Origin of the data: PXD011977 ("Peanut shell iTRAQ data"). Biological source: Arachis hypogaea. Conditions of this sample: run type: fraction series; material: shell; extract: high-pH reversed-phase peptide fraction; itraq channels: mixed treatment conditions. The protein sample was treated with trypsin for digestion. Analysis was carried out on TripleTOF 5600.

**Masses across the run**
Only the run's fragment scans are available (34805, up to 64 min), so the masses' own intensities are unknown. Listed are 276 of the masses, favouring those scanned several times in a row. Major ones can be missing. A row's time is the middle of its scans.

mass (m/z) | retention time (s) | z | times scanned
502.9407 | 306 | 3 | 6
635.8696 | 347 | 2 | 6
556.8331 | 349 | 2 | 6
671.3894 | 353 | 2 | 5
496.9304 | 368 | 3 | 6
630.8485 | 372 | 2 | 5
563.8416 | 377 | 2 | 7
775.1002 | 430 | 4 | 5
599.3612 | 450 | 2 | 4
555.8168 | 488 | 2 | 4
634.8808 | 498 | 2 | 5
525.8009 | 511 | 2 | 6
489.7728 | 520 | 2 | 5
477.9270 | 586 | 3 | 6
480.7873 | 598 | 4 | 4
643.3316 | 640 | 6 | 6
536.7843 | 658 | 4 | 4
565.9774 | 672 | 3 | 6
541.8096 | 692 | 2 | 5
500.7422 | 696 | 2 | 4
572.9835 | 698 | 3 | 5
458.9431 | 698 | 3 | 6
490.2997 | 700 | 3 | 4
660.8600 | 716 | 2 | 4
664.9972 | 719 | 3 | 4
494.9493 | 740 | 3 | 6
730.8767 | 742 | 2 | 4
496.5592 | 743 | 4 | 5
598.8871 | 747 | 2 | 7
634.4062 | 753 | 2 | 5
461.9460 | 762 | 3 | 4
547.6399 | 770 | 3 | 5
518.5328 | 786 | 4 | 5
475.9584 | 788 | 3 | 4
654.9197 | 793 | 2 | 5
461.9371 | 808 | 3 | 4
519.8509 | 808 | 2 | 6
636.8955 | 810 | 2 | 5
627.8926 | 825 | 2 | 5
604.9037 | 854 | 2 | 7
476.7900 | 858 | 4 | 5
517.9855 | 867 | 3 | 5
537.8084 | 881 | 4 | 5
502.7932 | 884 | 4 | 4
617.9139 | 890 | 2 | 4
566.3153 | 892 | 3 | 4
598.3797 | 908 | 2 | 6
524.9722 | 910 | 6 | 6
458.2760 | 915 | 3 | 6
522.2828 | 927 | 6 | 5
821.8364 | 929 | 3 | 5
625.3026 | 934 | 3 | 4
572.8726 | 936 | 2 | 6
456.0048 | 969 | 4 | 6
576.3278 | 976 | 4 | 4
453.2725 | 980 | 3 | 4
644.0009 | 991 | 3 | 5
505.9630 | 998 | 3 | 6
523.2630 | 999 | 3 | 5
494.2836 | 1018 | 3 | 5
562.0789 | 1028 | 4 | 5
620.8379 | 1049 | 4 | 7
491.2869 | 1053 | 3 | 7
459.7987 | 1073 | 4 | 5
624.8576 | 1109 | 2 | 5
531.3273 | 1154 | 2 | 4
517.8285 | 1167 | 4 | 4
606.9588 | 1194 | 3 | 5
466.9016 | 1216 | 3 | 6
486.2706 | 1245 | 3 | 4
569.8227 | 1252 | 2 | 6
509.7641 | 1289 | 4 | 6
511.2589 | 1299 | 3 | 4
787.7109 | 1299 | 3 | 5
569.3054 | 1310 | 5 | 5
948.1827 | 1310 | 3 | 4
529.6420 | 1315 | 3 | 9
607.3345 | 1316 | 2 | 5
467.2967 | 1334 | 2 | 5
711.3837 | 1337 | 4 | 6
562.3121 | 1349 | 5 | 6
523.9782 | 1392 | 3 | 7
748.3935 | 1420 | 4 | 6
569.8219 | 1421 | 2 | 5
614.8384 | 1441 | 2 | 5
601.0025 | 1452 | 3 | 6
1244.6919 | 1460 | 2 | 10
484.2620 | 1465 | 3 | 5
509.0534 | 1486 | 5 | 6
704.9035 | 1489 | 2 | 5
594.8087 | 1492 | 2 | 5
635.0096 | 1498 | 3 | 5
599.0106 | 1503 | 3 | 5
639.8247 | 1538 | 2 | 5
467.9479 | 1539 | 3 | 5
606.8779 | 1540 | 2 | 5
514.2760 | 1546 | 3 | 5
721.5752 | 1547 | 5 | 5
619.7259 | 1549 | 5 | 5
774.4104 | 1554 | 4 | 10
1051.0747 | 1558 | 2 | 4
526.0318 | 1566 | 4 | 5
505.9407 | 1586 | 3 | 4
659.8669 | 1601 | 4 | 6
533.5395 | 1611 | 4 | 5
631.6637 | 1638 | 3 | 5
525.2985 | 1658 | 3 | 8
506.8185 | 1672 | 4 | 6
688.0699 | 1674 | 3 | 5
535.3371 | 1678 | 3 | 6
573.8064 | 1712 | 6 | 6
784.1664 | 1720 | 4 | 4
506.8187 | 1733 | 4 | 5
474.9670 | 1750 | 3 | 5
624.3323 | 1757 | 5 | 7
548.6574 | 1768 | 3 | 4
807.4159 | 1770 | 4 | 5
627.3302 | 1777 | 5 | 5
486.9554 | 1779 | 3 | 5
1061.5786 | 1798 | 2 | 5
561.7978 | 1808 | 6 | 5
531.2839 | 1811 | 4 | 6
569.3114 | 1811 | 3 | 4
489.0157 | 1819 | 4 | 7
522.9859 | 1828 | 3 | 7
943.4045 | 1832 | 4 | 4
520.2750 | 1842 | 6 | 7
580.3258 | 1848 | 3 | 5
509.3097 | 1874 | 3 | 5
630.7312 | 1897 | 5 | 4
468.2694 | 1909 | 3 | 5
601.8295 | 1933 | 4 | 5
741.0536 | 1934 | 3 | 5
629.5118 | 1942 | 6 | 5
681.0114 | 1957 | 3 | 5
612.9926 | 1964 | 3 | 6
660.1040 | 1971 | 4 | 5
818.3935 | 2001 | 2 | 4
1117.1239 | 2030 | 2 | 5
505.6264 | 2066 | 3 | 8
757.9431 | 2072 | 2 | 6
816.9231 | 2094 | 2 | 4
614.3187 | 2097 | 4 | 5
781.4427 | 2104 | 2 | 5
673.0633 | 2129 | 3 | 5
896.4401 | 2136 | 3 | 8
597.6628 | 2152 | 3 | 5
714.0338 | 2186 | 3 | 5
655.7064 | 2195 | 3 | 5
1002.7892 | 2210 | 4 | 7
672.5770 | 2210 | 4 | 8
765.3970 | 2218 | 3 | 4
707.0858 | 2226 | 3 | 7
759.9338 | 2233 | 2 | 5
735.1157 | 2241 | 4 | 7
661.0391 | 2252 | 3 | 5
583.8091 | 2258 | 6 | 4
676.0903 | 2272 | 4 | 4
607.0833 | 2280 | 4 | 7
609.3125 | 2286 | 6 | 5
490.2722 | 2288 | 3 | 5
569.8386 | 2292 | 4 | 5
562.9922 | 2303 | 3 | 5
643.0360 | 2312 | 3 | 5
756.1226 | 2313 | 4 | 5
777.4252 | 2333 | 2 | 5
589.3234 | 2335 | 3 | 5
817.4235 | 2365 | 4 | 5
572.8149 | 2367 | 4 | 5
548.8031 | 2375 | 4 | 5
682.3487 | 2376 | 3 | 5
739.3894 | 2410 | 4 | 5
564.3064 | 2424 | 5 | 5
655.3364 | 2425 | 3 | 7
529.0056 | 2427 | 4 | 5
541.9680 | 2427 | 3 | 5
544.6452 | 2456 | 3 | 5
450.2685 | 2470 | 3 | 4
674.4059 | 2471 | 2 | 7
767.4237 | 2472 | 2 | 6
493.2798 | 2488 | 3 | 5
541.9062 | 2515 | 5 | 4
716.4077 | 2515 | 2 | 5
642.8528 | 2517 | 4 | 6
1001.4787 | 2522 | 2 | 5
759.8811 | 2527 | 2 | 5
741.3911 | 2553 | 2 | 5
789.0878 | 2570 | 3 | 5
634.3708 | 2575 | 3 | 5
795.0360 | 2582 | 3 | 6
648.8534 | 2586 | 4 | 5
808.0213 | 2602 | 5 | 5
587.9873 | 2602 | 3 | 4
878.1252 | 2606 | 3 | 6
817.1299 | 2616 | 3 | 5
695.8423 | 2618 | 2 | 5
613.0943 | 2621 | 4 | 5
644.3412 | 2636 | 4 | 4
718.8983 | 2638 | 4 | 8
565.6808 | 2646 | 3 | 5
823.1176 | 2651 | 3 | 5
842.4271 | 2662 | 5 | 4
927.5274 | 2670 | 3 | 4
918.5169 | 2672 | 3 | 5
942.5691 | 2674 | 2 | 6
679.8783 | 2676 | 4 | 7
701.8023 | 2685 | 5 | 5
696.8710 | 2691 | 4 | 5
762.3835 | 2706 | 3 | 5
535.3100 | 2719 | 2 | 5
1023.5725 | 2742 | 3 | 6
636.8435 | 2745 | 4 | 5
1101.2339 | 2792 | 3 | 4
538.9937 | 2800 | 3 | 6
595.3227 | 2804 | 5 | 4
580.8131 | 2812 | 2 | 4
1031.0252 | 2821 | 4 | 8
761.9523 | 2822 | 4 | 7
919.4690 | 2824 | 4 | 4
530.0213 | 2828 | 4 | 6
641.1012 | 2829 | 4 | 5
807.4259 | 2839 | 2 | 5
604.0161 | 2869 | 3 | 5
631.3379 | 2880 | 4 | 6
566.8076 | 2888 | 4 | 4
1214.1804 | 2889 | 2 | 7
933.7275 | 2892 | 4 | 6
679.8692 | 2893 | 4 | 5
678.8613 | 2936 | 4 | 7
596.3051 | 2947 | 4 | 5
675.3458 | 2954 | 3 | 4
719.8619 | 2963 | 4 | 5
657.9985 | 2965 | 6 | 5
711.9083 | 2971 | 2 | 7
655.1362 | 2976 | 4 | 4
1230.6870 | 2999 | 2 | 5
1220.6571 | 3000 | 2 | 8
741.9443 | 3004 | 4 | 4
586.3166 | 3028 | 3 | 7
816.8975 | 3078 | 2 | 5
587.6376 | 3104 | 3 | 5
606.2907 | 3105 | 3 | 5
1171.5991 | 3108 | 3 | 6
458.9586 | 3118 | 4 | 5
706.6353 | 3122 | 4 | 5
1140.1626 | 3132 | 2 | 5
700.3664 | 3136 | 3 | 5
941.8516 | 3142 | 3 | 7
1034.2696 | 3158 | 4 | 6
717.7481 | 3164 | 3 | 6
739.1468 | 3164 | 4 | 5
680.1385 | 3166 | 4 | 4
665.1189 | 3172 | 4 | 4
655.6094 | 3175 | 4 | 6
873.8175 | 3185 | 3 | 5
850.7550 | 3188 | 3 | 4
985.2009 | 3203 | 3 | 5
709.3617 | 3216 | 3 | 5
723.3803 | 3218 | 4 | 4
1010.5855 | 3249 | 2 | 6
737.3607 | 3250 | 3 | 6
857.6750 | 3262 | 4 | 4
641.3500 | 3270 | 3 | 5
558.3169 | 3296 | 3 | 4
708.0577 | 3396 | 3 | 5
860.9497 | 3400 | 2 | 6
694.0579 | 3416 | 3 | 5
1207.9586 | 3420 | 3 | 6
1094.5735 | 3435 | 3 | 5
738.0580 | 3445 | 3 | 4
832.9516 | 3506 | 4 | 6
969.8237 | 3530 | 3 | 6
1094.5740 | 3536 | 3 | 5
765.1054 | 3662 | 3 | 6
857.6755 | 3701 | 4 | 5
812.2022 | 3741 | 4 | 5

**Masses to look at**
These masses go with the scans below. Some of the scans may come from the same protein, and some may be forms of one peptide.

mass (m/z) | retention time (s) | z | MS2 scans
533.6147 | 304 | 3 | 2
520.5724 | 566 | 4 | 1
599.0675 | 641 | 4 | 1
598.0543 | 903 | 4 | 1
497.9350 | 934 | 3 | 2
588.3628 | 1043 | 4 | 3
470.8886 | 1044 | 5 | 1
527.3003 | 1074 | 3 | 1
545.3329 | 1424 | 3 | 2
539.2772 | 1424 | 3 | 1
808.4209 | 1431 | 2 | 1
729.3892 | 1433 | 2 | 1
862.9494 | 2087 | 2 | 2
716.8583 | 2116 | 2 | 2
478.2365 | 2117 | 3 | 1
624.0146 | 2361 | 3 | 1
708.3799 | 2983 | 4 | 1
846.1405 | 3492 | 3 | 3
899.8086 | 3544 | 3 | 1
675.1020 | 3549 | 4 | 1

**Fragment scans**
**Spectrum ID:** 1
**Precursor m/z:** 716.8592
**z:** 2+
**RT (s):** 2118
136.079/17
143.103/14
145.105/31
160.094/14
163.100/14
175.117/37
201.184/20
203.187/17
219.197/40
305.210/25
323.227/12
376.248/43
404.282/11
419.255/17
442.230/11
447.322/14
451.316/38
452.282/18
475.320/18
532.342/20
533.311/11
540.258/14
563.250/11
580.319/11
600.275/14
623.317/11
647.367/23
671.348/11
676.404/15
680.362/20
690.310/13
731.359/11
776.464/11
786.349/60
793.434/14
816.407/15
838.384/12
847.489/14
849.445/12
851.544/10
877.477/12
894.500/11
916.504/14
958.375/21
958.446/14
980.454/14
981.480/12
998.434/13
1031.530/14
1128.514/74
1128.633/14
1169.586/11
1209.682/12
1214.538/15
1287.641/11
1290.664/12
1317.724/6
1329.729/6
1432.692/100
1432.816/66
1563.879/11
Best candidate: [iTRAQ8plex]-AVGDWFYDR (prob. 99%)
From: Pectin acetylesterase (Ahy_B10g100319, A0A444WW60)
Fragment assignments:
* 786.349 = y(5)
* 376.248 = b(1)
* 175.117 = y(1)
* 305.210 = whole tag
* 647.367 = b(4)
* 532.342 = b(3)
* 475.320 = b(2)
* 447.322 = a(2)
* 600.275 = y(4)

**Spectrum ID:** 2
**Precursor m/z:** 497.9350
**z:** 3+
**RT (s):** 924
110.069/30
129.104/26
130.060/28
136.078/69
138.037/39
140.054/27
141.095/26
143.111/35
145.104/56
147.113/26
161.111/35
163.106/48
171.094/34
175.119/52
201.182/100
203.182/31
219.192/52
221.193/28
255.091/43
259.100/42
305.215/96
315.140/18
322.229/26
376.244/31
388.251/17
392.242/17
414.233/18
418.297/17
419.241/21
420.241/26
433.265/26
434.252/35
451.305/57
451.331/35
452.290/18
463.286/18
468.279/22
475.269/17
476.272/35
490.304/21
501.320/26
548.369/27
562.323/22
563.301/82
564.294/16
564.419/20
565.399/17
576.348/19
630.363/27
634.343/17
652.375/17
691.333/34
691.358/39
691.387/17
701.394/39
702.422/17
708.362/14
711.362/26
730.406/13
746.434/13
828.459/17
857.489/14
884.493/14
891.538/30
Best candidate: [iTRAQ8plex]-EEAGVAENVIR with an M+1 precursor (prob. 99%)
From: Peroxisomal and mitochondrial division factor (Ahy_A07g031388, A0A445C3P1)
Fragment assignments:
* 305.215 = whole tag
* 563.301 = b(2)
* 175.119 = y(1)
* 701.394 = y(6)
* 691.358 = b(4)
* 434.252 = b(1)
* 630.363 = y(5)
* 420.241 = y(8)-H2O^2+
* 501.320 = y(4)
* 634.343 = b(3)
* 857.489 = y(8)

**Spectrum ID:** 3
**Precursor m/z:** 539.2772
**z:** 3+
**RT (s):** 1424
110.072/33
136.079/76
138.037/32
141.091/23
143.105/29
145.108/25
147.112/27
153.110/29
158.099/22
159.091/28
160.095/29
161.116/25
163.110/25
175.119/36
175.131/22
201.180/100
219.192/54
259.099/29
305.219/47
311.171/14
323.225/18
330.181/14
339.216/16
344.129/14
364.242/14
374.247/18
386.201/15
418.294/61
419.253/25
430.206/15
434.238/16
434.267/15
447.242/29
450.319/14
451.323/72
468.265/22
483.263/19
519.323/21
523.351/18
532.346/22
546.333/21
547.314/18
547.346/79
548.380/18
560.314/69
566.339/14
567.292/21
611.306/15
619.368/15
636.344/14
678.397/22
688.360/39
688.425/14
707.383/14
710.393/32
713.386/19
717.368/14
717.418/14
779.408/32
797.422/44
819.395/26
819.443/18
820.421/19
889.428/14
Best candidate: [iTRAQ8plex]-IEYSMQLNASR (prob. 99%)
From: V-type proton ATPase subunit E (Ahy_B09g095480, A0A444XE77)
Fragment assignments:
* 547.346 = b(2)
* 560.314 = y(5)
* 418.294 = b(1)
* 797.422 = b(4)
* 688.360 = y(6)
* 175.119 = y(1)
* 710.393 = b(3)
* 779.408 = b(4)-H2O
* 819.395 = y(7)
* 386.201 = internal LNAS
* 430.206 = y(4)-NH3
* 889.428 = y(8)-NH3

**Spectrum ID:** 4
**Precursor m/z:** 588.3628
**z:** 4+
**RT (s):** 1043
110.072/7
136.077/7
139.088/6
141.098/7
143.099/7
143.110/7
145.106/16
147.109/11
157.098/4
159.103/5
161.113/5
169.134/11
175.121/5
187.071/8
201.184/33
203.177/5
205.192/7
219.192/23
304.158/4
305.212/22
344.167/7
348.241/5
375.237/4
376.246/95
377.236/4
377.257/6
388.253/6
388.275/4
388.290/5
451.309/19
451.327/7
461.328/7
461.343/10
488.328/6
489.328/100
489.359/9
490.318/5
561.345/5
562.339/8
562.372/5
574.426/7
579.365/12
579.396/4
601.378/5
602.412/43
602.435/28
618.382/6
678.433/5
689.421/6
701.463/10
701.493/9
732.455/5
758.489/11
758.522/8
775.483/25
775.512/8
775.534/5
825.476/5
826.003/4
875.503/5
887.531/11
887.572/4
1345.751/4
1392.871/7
Best candidate: [iTRAQ8plex]-AILVGEAGQK[iTRAQ8plex]PVQK[iTRAQ8plex] (prob. 99%)
From: Single-stranded DNA-binding protein (Ahy_B03g065518, A0A445A1U9)
Fragment assignments:
* 489.328 = b(2)
* 376.246 = b(1)
* 602.412 = b(3)
* 305.212 = whole tag
* 451.309 = y(1)
* 579.365 = y(2)
* 887.531 = b(6)
* 461.343 = a(2)
* 701.493 = b(4)
* 562.339 = y(2)-NH3
* 758.522 = b(5)
* 775.512 = y(4)
* 187.071 = internal GE
* 1392.871 = y(7)
* 574.426 = a(3)
* 618.382 = internal GQK[iTRAQ8plex]
* 388.253 = y(4)^2+
* 689.421 = internal AGQK[iTRAQ8plex]
* 678.433 = y(3)
* 825.476 = y(10)^2+
* 732.455 = y(8)^2+

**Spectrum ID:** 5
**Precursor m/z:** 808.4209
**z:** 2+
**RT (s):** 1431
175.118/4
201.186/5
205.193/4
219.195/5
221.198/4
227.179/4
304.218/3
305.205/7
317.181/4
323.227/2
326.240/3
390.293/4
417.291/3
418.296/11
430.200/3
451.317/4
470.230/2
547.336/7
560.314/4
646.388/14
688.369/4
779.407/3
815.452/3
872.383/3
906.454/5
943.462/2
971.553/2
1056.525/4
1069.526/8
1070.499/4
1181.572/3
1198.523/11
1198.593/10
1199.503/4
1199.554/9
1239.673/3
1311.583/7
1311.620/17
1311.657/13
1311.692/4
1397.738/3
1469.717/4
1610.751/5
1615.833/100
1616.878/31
The same neutral mass as scan 3, in a different charge state and at about the same time. The peaks in common include that scan's b(1), b(2), y(1), y(5) and y(6).
Best candidate: [iTRAQ8plex]-IEYSMQLNASR (prob. 90%)
From: V-type proton ATPase subunit E (Ahy_B09g095480, A0A444XE77)
Fragment assignments:
* 1615.833 = precursor
* 418.296 = b(1)
* 1069.526 = y(9)
* 547.336 = b(2)
* 906.454 = y(8)
* 175.118 = y(1)
* 560.314 = y(5)
* 688.369 = y(6)
* 1056.525 = b(6)
* 430.200 = y(4)-NH3

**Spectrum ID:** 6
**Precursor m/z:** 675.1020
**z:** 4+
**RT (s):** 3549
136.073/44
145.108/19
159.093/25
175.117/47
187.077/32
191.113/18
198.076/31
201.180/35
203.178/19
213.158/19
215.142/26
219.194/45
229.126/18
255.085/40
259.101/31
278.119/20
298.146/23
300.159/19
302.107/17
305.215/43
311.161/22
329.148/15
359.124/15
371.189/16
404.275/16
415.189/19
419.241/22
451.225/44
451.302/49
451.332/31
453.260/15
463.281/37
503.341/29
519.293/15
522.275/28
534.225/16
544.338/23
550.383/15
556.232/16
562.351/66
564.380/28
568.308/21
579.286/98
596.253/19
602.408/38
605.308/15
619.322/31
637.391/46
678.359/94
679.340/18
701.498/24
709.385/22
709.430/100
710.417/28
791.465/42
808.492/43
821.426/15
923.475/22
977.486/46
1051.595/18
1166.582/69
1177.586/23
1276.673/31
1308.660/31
Best candidate: [iTRAQ8plex]-GTVFVDNEAALVEAGELVGAFER (prob. 99%)
From: Ornithine cyclodeaminase (Ahy_B09g095242, A0A444XDC2)
Fragment assignments:
* 709.430 = b(4)
* 579.286 = y(5)
* 678.359 = y(6)
* 1166.582 = b(8)
* 562.351 = b(3)
* 175.117 = y(1)
* 977.486 = y(9)
* 451.225 = y(3)
* 808.492 = b(5)
* 305.215 = whole tag
* 463.281 = b(2)
* 1276.673 = y(12)
* 1308.660 = b(10)
* 522.275 = y(4)
* 544.338 = b(3)-H2O
* 1177.586 = y(11)
* 329.148 = internal VDN

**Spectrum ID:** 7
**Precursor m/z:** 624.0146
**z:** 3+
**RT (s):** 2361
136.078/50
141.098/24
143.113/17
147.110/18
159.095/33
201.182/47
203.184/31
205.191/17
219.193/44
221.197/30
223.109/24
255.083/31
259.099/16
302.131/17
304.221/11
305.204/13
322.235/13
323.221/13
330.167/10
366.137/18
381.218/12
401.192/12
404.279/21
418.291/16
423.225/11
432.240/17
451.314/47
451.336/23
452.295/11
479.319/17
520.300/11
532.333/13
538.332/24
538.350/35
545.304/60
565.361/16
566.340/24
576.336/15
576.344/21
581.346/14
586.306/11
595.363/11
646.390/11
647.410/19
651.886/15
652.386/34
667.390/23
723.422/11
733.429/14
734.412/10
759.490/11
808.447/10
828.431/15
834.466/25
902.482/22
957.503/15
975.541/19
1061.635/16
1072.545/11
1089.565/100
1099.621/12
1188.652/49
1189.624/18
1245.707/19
Best candidate: [iTRAQ8plex]-VQIFC[Carbamidomethyl]VHSSGK[iTRAQ8plex] (prob. 30%)
From: AAA ATPase AAA+ lid domain-containing protein (Ahy_B07g087759, A0A444YCW2), if the peptide is right
Fragment assignments:
* 1188.652 = b(7)
* 451.314 = y(1)
* 404.279 = b(1)
* 532.333 = b(2)
* 595.363 = y(3)
* 586.306 = b(7)-NH3^2+

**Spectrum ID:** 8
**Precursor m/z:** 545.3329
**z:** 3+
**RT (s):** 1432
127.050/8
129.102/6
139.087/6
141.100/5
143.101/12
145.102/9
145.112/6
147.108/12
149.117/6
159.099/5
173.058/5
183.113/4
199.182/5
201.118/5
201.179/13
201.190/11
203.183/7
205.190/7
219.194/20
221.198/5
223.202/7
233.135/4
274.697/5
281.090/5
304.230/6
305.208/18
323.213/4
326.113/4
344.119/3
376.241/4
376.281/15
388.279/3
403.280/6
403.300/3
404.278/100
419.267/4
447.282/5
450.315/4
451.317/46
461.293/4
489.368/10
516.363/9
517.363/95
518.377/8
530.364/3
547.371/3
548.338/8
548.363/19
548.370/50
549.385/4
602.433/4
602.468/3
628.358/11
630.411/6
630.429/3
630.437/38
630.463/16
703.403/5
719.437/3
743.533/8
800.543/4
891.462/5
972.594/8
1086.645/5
Best candidate: [iTRAQ8plex]-VIILGDGNPK[iTRAQ8plex] (prob. 99%)
From: NmrA-like domain-containing protein (Ahy_A08g037518, A0A445BR63)
Fragment assignments:
* 404.278 = b(1)
* 517.363 = b(2)
* 548.370 = y(2)
* 451.317 = y(1)
* 630.437 = b(3)
* 376.281 = a(1)
* 489.368 = a(2)
* 743.533 = b(4)
* 972.594 = b(7)
* 1086.645 = b(8)
* 800.543 = b(5)
* 344.119 = internal GDGN
* 719.437 = y(4)

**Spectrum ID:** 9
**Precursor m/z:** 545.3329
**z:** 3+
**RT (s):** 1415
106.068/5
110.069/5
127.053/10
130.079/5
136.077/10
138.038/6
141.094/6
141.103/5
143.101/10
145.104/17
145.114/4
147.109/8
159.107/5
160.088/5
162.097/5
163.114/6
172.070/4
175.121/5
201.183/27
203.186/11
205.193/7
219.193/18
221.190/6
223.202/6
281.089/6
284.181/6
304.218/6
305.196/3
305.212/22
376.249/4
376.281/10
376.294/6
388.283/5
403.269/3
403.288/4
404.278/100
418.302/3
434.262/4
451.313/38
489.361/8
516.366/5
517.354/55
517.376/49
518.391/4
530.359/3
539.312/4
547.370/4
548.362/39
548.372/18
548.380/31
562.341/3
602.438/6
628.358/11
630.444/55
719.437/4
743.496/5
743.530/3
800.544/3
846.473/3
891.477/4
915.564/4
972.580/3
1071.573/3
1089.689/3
The same precursor as scan 8 and at about the same time. Recurring here: scan 8's b(2), b(3), b(4), b(5), b(7), y(1), y(2) and y(4).
Best candidate: [iTRAQ8plex]-VIILGDGNPK[iTRAQ8plex] (prob. 99%)
From: NmrA-like domain-containing protein (Ahy_A08g037518, A0A445BR63)
Fragment assignments:
* 404.278 = b(1)
* 517.354 = b(2)
* 630.444 = b(3)
* 451.313 = y(1)
* 305.212 = whole tag
* 548.372 = y(2)
* 376.281 = a(1)
* 489.361 = a(2)
* 602.438 = a(3)
* 719.437 = y(4)
* 915.564 = b(6)
* 891.477 = y(6)
* 800.544 = b(5)
* 972.580 = b(7)
* 743.530 = b(4)
* 530.359 = y(2)-H2O

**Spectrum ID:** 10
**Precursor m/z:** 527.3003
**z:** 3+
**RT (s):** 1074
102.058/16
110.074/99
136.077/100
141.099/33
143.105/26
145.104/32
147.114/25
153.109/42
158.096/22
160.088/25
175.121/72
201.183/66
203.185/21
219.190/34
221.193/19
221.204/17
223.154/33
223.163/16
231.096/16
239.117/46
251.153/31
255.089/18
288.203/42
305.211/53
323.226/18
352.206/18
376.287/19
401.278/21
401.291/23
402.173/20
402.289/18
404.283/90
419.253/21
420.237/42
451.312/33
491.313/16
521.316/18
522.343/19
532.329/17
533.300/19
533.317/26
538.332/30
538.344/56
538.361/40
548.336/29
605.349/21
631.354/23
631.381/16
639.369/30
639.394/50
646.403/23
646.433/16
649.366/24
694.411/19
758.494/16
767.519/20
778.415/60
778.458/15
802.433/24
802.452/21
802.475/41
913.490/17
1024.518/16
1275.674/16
Best candidate: [iTRAQ8plex]-VSGTEYTHILR (prob. 99%)
From: Sucrose synthase (Ahy_A06g027068, A0A445CMJ0)
Fragment assignments:
* 136.077 = immonium Y
* 110.074 = immonium H
* 404.283 = b(1)
* 175.121 = y(1)
* 778.415 = b(5)
* 538.344 = y(4)
* 305.211 = whole tag
* 639.394 = y(5)
* 288.203 = y(2)
* 548.336 = b(3)
* 401.291 = y(3)
* 802.452 = y(6)
* 376.287 = a(1)
* 521.316 = y(4)-NH3
* 913.490 = y(7)-H2O
* 631.381 = b(4)-H2O
* 491.313 = b(2)
* 1024.518 = b(7)-H2O

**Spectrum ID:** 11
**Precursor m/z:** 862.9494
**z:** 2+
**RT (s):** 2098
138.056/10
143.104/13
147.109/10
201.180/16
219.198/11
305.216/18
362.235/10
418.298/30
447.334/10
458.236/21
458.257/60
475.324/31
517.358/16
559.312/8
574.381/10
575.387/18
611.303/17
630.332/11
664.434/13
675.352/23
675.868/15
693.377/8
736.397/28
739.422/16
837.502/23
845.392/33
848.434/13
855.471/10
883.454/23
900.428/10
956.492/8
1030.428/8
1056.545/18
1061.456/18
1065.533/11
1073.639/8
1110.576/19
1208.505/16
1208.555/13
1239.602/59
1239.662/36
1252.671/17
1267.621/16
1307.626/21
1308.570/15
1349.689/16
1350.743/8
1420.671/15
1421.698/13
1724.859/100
Best candidate: [iTRAQ8plex]-IVFTN[Deamidated]GSQDPWR (prob. 50%)
From: Serine protease (Ahy_B05g079241, A0A444Z9A2), if the peptide is right
Fragment assignments:
* 458.257 = y(3)
* 845.392 = y(7)
* 418.298 = b(1)
* 1307.626 = y(11)
* 1061.456 = y(9)
* 305.216 = whole tag
* 517.358 = b(2)
* 1208.555 = y(10)
* 664.434 = b(3)

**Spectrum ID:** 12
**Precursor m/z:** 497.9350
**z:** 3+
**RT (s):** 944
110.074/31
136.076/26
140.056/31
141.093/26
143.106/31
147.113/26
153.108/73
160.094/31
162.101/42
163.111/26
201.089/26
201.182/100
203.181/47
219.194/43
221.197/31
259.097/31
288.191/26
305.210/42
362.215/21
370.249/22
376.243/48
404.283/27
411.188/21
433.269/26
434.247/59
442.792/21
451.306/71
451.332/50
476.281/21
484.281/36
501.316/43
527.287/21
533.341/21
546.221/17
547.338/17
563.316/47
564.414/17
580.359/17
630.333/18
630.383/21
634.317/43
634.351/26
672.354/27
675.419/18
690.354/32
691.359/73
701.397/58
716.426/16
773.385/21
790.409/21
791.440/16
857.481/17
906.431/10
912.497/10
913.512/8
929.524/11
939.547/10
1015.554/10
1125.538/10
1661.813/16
Best candidate: [iTRAQ8plex]-EEAGVAENVIR with an M+1 precursor (prob. 95%)
From: Peroxisomal and mitochondrial division factor (Ahy_A07g031388, A0A445C3P1)
Fragment assignments:
* 691.359 = b(4)
* 434.247 = b(1)
* 701.397 = y(6)
* 501.316 = y(4)
* 305.210 = whole tag
* 484.281 = y(4)-NH3
* 370.249 = y(3)-NH3
* 790.409 = b(5)
* 857.481 = y(8)

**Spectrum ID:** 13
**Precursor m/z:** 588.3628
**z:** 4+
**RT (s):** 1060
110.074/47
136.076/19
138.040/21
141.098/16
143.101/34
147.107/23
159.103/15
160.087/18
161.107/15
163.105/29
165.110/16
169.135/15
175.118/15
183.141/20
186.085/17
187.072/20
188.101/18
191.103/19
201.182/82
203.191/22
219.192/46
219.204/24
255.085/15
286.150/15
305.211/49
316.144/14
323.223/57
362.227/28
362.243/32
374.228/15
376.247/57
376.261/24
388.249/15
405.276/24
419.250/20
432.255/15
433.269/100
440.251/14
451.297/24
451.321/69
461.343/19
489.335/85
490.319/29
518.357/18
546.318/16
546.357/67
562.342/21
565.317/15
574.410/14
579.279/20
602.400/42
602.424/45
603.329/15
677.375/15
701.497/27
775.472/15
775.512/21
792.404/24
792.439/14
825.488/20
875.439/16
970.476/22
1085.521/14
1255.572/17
The same precursor as scan 4 and at about the same time. Shared peaks include that scan's b(1), b(2), b(3), b(4), y(1), y(4), y(4)^2+ and y(10)^2+.
Best candidate: [iTRAQ8plex]-AILVGEAGQK[iTRAQ8plex]PVQK[iTRAQ8plex] (prob. 90%)
From: Single-stranded DNA-binding protein (Ahy_B03g065518, A0A445A1U9)
Fragment assignments:
* 489.335 = b(2)
* 451.321 = y(1)
* 376.247 = b(1)
* 602.424 = b(3)
* 701.497 = b(4)
* 562.342 = y(2)-NH3
* 775.512 = y(4)
* 825.488 = y(10)^2+
* 461.343 = a(2)
* 388.249 = y(4)^2+

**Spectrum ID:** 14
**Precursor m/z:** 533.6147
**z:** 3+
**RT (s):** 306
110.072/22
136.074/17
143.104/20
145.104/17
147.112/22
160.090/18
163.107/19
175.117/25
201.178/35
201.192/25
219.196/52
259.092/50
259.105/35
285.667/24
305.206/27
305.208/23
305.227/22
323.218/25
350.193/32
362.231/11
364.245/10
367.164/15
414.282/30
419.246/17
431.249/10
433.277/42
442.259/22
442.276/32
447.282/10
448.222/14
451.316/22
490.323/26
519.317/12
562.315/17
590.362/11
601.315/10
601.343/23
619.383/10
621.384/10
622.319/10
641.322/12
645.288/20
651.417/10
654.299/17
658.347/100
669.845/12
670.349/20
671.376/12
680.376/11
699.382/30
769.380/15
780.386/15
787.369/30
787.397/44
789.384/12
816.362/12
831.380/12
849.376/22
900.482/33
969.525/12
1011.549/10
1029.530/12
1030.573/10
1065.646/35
Best candidate: [iTRAQ8plex]-HQEIEGPTVER (prob. 99%)
From: Transmembrane protein (Ahy_B08g089763, A0A444XYR5)
Fragment assignments:
* 658.347 = y(6)
* 787.397 = y(7)
* 900.482 = y(8)
* 442.276 = b(1)
* 350.193 = b(3)^2+
* 414.282 = a(1)
* 699.382 = b(3)
* 175.117 = y(1)
* 285.667 = b(2)^2+
* 110.072 = immonium H
* 769.380 = y(7)-H2O
* 1029.530 = y(9)
* 671.376 = a(3)
* 641.322 = y(6)-NH3

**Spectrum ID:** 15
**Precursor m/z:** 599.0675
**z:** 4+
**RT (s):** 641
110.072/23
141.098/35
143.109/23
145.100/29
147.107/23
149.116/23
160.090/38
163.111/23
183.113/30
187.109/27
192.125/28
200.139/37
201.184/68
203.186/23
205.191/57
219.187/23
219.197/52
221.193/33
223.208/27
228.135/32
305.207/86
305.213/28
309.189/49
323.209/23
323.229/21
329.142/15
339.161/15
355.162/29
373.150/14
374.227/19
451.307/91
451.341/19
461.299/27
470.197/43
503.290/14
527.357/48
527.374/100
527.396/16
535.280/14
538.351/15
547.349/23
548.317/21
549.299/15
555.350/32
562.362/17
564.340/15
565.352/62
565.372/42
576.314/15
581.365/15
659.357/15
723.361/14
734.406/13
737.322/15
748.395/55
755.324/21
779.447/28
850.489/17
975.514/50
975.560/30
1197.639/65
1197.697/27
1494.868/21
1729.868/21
Best candidate: NLGEEK[iTRAQ8plex]PAGEDVADVNK[iTRAQ8plex] (prob. 60%)
From: Hyaluronan/mRNA-binding protein domain-containing protein (Ahy_A04g017818, A0A445DC77), if the peptide is right
Fragment assignments:
* 565.352 = y(2)
* 200.139 = a(2)
* 228.135 = b(2)
* 975.560 = b(6)
* 779.447 = y(4)
* 305.213 = whole tag
* 547.349 = y(2)-H2O
* 1729.868 = b(14)
* 850.489 = y(5)

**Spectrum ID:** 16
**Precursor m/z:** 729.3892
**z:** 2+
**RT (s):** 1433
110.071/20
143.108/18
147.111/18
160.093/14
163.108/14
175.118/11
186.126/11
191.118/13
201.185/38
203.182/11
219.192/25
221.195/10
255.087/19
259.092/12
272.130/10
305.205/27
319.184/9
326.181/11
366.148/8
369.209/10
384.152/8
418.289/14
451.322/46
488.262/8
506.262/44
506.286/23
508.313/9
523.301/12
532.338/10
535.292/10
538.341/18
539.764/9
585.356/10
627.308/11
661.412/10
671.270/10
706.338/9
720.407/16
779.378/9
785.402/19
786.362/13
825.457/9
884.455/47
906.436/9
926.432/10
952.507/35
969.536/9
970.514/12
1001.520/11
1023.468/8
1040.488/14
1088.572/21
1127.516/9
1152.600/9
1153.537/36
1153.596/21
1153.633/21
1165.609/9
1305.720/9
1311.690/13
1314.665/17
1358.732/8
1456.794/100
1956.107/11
Best candidate: [iTRAQ8plex]-LNFSADYPAR (prob. 80%)
From: protein-tyrosine-phosphatase (Ahy_A09g041571, A0A445BD55), if the peptide is right
Fragment assignments:
* 952.507 = b(6)
* 418.289 = b(1)
* 1040.488 = y(9)
* 326.181 = y(3)-NH3
* 175.118 = y(1)
* 926.432 = y(8)
* 532.338 = b(2)
* 779.378 = y(7)
* 1023.468 = y(9)-NH3
* 488.262 = y(4)-H2O

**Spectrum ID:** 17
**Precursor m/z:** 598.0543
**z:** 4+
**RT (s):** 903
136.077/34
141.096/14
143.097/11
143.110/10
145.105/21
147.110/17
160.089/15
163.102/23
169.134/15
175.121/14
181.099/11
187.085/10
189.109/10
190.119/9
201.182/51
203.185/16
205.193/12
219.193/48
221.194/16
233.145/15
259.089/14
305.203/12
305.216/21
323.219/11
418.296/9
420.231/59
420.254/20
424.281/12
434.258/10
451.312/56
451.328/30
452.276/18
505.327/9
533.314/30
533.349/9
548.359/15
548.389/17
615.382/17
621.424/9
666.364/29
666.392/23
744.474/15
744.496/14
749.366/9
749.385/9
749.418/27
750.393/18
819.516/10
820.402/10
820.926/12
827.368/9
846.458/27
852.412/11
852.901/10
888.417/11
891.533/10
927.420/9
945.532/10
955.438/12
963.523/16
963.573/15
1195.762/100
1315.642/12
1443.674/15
Best candidate: [iTRAQ8plex]-DLTDPVQDRN[Deamidated]DEAYK[iTRAQ8plex] with an M+1 precursor (prob. 70%) or [iTRAQ8plex]-DLTDPVQ[Deamidated]DRN[Deamidated]DEAYK[iTRAQ8plex] (prob. 15%) or [iTRAQ8plex]-DLTDPVQ[Deamidated]DRNDEAYK[iTRAQ8plex] with an M+1 precursor (prob. 5%)
The extra dalton could be deamidation or an isotope peak.
From: Glycosyltransferase (Ahy_A02g009745, A0A445EHW0)
Fragment assignments, assuming the first:
* 420.231 = b(1)
* 451.312 = y(1)
* 136.077 = immonium Y
* 533.314 = b(2)
* 846.458 = b(5)
* 750.393 = b(4) M+1
* 1443.674 = y(9)
* 1315.642 = y(8)
* 852.412 = b(12)^2+
* 820.402 = y(11)^2+
* 945.532 = b(6)
* 749.385 = b(4)
* 505.327 = a(2)

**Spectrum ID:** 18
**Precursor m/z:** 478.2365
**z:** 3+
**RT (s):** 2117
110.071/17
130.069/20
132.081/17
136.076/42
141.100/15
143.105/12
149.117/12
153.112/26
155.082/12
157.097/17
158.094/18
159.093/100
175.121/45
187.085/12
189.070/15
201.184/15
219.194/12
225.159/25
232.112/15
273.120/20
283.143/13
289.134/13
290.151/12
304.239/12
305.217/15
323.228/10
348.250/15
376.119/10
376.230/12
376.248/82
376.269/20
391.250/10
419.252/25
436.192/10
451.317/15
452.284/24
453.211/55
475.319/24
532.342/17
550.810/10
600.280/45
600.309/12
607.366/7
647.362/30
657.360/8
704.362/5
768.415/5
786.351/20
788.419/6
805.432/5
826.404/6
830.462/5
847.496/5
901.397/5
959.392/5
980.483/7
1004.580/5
The same neutral mass as scan 1, in a different charge state and at about the same time. Recurring here: scan 1's b(1), b(2), b(3), b(4), y(1), y(4) and y(5).
Best candidate: [iTRAQ8plex]-AVGDWFYDR (prob. 99%)
From: Pectin acetylesterase (Ahy_B10g100319, A0A444WW60)
Fragment assignments:
* 159.093 = immonium W
* 376.248 = b(1)
* 453.211 = y(3)
* 175.121 = y(1)
* 600.280 = y(4)
* 136.076 = immonium Y
* 647.362 = b(4)
* 475.319 = b(2)
* 786.351 = y(5)
* 273.120 = y(2)-NH3
* 158.094 = y(1)-NH3
* 532.342 = b(3)
* 157.097 = internal VG
* 348.250 = a(1)
* 290.151 = y(2)
* 901.397 = y(6)

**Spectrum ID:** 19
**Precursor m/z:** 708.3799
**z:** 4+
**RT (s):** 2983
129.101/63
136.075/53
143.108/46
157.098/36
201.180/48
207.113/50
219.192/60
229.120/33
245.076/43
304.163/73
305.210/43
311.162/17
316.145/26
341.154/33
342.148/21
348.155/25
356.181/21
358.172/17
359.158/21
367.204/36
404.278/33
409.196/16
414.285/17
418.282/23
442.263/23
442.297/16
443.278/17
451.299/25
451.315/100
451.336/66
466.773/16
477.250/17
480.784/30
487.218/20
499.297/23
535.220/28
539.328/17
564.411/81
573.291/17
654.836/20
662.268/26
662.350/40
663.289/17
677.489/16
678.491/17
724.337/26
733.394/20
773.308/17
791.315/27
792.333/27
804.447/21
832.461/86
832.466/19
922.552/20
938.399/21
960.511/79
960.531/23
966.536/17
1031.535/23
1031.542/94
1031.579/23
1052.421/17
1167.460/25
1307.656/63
Best candidate: [iTRAQ8plex]-HGYAVQAFEISDSSIDELLK[iTRAQ8plex] (prob. 99%)
From: Ketose-bisphosphate aldolase class-II family protein (DS421_19g645800, A0A6B9V6H0)
Fragment assignments:
* 451.315 = y(1)
* 1031.542 = b(7)
* 832.461 = b(5)
* 564.411 = y(2)
* 960.511 = b(6)
* 1307.656 = b(9)
* 136.075 = immonium Y
* 305.210 = whole tag
* 662.350 = b(3)
* 367.204 = b(4)^2+
* 348.155 = internal AFE
* 499.297 = b(2)
* 733.394 = b(4)
* 414.285 = a(1)
* 677.489 = y(3)

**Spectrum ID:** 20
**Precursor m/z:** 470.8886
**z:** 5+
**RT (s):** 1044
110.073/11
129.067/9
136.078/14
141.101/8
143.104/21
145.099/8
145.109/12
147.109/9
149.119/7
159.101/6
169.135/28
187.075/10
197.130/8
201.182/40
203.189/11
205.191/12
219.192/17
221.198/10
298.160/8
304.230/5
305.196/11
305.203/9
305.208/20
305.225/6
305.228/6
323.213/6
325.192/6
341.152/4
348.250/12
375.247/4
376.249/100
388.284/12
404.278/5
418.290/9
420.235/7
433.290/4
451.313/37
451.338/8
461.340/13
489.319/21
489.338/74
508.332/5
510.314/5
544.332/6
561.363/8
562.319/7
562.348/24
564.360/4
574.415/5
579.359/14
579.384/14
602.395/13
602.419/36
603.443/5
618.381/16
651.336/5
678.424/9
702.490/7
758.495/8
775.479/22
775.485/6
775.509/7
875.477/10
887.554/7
Same neutral mass as scan 4, at another charge and at about the same time. The peaks in common include scan 4's b(1), b(2), b(3), y(1) and y(4).
Best candidate: [iTRAQ8plex]-AILVGEAGQK[iTRAQ8plex]PVQK[iTRAQ8plex] (prob. 99%)
From: Single-stranded DNA-binding protein (Ahy_B03g065518, A0A445A1U9)
Fragment assignments:
* 376.249 = b(1)
* 489.338 = b(2)
* 451.313 = y(1)
* 602.419 = b(3)
* 562.348 = y(2)-NH3
* 579.384 = y(2)
* 461.340 = a(2)
* 348.250 = a(1)
* 758.495 = b(5)
* 887.554 = b(6)
* 775.509 = y(4)
* 574.415 = a(3)

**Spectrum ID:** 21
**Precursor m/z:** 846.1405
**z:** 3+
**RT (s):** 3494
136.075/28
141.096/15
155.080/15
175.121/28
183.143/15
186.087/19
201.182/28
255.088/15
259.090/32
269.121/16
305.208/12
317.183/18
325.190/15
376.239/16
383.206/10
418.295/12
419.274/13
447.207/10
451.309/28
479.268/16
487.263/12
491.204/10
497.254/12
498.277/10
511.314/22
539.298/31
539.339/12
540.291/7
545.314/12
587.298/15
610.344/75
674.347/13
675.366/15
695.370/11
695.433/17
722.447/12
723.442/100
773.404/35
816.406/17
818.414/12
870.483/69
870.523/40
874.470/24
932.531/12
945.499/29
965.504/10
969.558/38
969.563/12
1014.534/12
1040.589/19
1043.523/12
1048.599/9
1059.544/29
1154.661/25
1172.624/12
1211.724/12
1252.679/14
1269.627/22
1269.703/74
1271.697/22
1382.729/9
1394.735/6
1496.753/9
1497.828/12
Best candidate: [iTRAQ8plex]-AYAIFVANLPLNATVEQLER (prob. 99%)
From: G3BP-like protein (Ahy_A03g010828, A0A445DNN3)
Fragment assignments:
* 723.442 = b(4)
* 610.344 = b(3)
* 1269.703 = y(11)
* 773.404 = y(6)
* 945.499 = y(8)
* 1059.544 = y(9)
* 136.075 = immonium Y
* 175.121 = y(1)
* 1154.661 = b(8)
* 874.470 = y(7)
* 511.314 = a(2)
* 1040.589 = b(7)
* 674.347 = y(5)
* 545.314 = y(4)
* 969.563 = b(6)
* 1172.624 = y(10)

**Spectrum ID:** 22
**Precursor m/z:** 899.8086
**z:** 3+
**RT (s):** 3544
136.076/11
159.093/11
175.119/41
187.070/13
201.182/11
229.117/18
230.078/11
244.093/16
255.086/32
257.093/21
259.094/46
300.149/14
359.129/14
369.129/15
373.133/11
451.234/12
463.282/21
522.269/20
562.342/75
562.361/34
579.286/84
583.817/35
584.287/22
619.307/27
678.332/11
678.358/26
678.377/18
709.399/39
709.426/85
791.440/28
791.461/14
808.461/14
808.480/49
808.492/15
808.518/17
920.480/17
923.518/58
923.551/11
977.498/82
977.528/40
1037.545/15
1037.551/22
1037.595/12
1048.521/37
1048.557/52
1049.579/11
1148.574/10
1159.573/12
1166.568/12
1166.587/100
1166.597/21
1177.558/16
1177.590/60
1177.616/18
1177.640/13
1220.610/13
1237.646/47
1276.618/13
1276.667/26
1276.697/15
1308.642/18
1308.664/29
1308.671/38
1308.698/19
The same neutral mass as scan 6, at another charge and at about the same time. Recurring here: scan 6's y(1), y(3), y(4), y(5), y(6), y(9), y(11) and y(12).
Best candidate: [iTRAQ8plex]-GTVFVDNEAALVEAGELVGAFER (prob. 99%)
From: Ornithine cyclodeaminase (Ahy_B09g095242, A0A444XDC2)
Fragment assignments:
* 709.426 = b(4)
* 579.286 = y(5)
* 977.498 = y(9)
* 562.342 = b(3)
* 1177.590 = y(11)
* 923.518 = b(6)
* 1048.557 = y(10)
* 1237.646 = b(9)
* 175.119 = y(1)
* 1308.671 = b(10)
* 791.440 = y(7)
* 678.358 = y(6)
* 1276.667 = y(12)
* 1037.551 = b(7)
* 463.282 = b(2)
* 1166.597 = b(8)
* 522.269 = y(4)
* 229.117 = internal VE
* 920.480 = y(8)
* 244.093 = internal NE
* 808.492 = b(5)
* 187.070 = internal GE
* 1220.610 = b(9)-NH3
* 1159.573 = y(11)-H2O
* 451.234 = y(3)
* 230.078 = internal DN
* 1148.574 = b(8)-H2O

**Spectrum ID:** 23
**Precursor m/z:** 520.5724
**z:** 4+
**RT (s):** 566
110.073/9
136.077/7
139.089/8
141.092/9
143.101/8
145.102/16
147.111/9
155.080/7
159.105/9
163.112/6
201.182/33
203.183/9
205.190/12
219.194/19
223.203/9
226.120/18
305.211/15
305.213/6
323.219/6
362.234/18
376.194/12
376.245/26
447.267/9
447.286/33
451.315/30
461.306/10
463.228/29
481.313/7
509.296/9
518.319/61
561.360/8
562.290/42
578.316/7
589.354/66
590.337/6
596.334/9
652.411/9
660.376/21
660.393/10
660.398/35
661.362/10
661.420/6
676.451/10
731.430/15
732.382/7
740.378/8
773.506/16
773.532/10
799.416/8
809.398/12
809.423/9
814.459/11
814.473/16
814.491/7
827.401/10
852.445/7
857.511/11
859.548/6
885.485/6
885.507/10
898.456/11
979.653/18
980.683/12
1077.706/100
Best candidate: [iTRAQ8plex]-AAAAAATAVPPK[iTRAQ8plex]K[iTRAQ8plex] (prob. 99%)
From: Hyaluronan/mRNA-binding protein domain-containing protein (Ahy_A04g017818, A0A445DC77)
Fragment assignments:
* 1077.706 = y(4)
* 589.354 = b(4)
* 518.319 = b(3)
* 660.398 = b(5)
* 447.286 = b(2)
* 451.315 = y(1)
* 376.245 = b(1)
* 814.473 = b(7)-H2O
* 731.430 = b(6)
* 305.211 = whole tag
* 980.683 = y(3)
* 885.507 = b(8)-H2O
* 561.360 = a(4)

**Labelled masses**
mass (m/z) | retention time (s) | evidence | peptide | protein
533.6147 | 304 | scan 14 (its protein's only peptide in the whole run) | [iTRAQ8plex]-HQEIEGPTVER | Transmembrane protein (A0A444XYR5) (rests on one peptide)
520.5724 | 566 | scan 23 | [iTRAQ8plex]-AAAAAATAVPPK[iTRAQ8plex]K[iTRAQ8plex] | Hyaluronan/mRNA-binding protein domain-containing protein (A0A445DC77)
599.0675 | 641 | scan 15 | NLGEEK[iTRAQ8plex]PAGEDVADVNK[iTRAQ8plex] (uncertain) | Hyaluronan/mRNA-binding protein domain-containing protein (A0A445DC77), if the peptide is right
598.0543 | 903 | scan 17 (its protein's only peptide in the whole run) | [iTRAQ8plex]-DLTDPVQDRN[Deamidated]DEAYK[iTRAQ8plex] with an M+1 precursor (uncertain) | Glycosyltransferase (A0A445EHW0) (rests on one peptide)
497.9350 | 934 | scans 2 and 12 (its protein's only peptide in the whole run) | [iTRAQ8plex]-EEAGVAENVIR with an M+1 precursor | Peroxisomal and mitochondrial division factor (A0A445C3P1) (rests on one peptide)
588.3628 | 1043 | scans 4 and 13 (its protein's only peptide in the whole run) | [iTRAQ8plex]-AILVGEAGQK[iTRAQ8plex]PVQK[iTRAQ8plex] | Single-stranded DNA-binding protein (A0A445A1U9) (rests on one peptide)
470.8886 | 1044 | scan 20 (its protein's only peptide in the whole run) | [iTRAQ8plex]-AILVGEAGQK[iTRAQ8plex]PVQK[iTRAQ8plex] | Single-stranded DNA-binding protein (A0A445A1U9) (rests on one peptide)
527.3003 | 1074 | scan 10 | [iTRAQ8plex]-VSGTEYTHILR | Sucrose synthase (A0A445CMJ0)
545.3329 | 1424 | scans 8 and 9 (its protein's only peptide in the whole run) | [iTRAQ8plex]-VIILGDGNPK[iTRAQ8plex] | NmrA-like domain-containing protein (A0A445BR63) (rests on one peptide)
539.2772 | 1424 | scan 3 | [iTRAQ8plex]-IEYSMQLNASR | V-type proton ATPase subunit E (A0A444XE77)
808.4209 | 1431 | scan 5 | [iTRAQ8plex]-IEYSMQLNASR | V-type proton ATPase subunit E (A0A444XE77)
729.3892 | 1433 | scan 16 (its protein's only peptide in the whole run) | [iTRAQ8plex]-LNFSADYPAR (uncertain) | protein-tyrosine-phosphatase (A0A445BD55), if the peptide is right (rests on one peptide)
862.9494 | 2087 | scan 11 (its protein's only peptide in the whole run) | [iTRAQ8plex]-IVFTN[Deamidated]GSQDPWR (uncertain) | Serine protease (A0A444Z9A2), if the peptide is right (rests on one peptide)
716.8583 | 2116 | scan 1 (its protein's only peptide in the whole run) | [iTRAQ8plex]-AVGDWFYDR | Pectin acetylesterase (A0A444WW60) (rests on one peptide)
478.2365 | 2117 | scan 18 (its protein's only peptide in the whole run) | [iTRAQ8plex]-AVGDWFYDR | Pectin acetylesterase (A0A444WW60) (rests on one peptide)
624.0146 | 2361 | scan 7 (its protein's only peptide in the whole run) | [iTRAQ8plex]-VQIFC[Carbamidomethyl]VHSSGK[iTRAQ8plex] (only a guess) | AAA ATPase AAA+ lid domain-containing protein (A0A444YCW2), if the peptide is right (rests on one peptide)
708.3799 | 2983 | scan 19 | [iTRAQ8plex]-HGYAVQAFEISDSSIDELLK[iTRAQ8plex] | Ketose-bisphosphate aldolase class-II family protein (A0A6B9V6H0)
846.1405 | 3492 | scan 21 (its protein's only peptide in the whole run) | [iTRAQ8plex]-AYAIFVANLPLNATVEQLER | G3BP-like protein (A0A445DNN3) (rests on one peptide)
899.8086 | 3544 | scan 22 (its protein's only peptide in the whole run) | [iTRAQ8plex]-GTVFVDNEAALVEAGELVGAFER | Ornithine cyclodeaminase (A0A444XDC2) (rests on one peptide)
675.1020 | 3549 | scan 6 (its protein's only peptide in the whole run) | [iTRAQ8plex]-GTVFVDNEAALVEAGELVGAFER | Ornithine cyclodeaminase (A0A444XDC2) (rests on one peptide)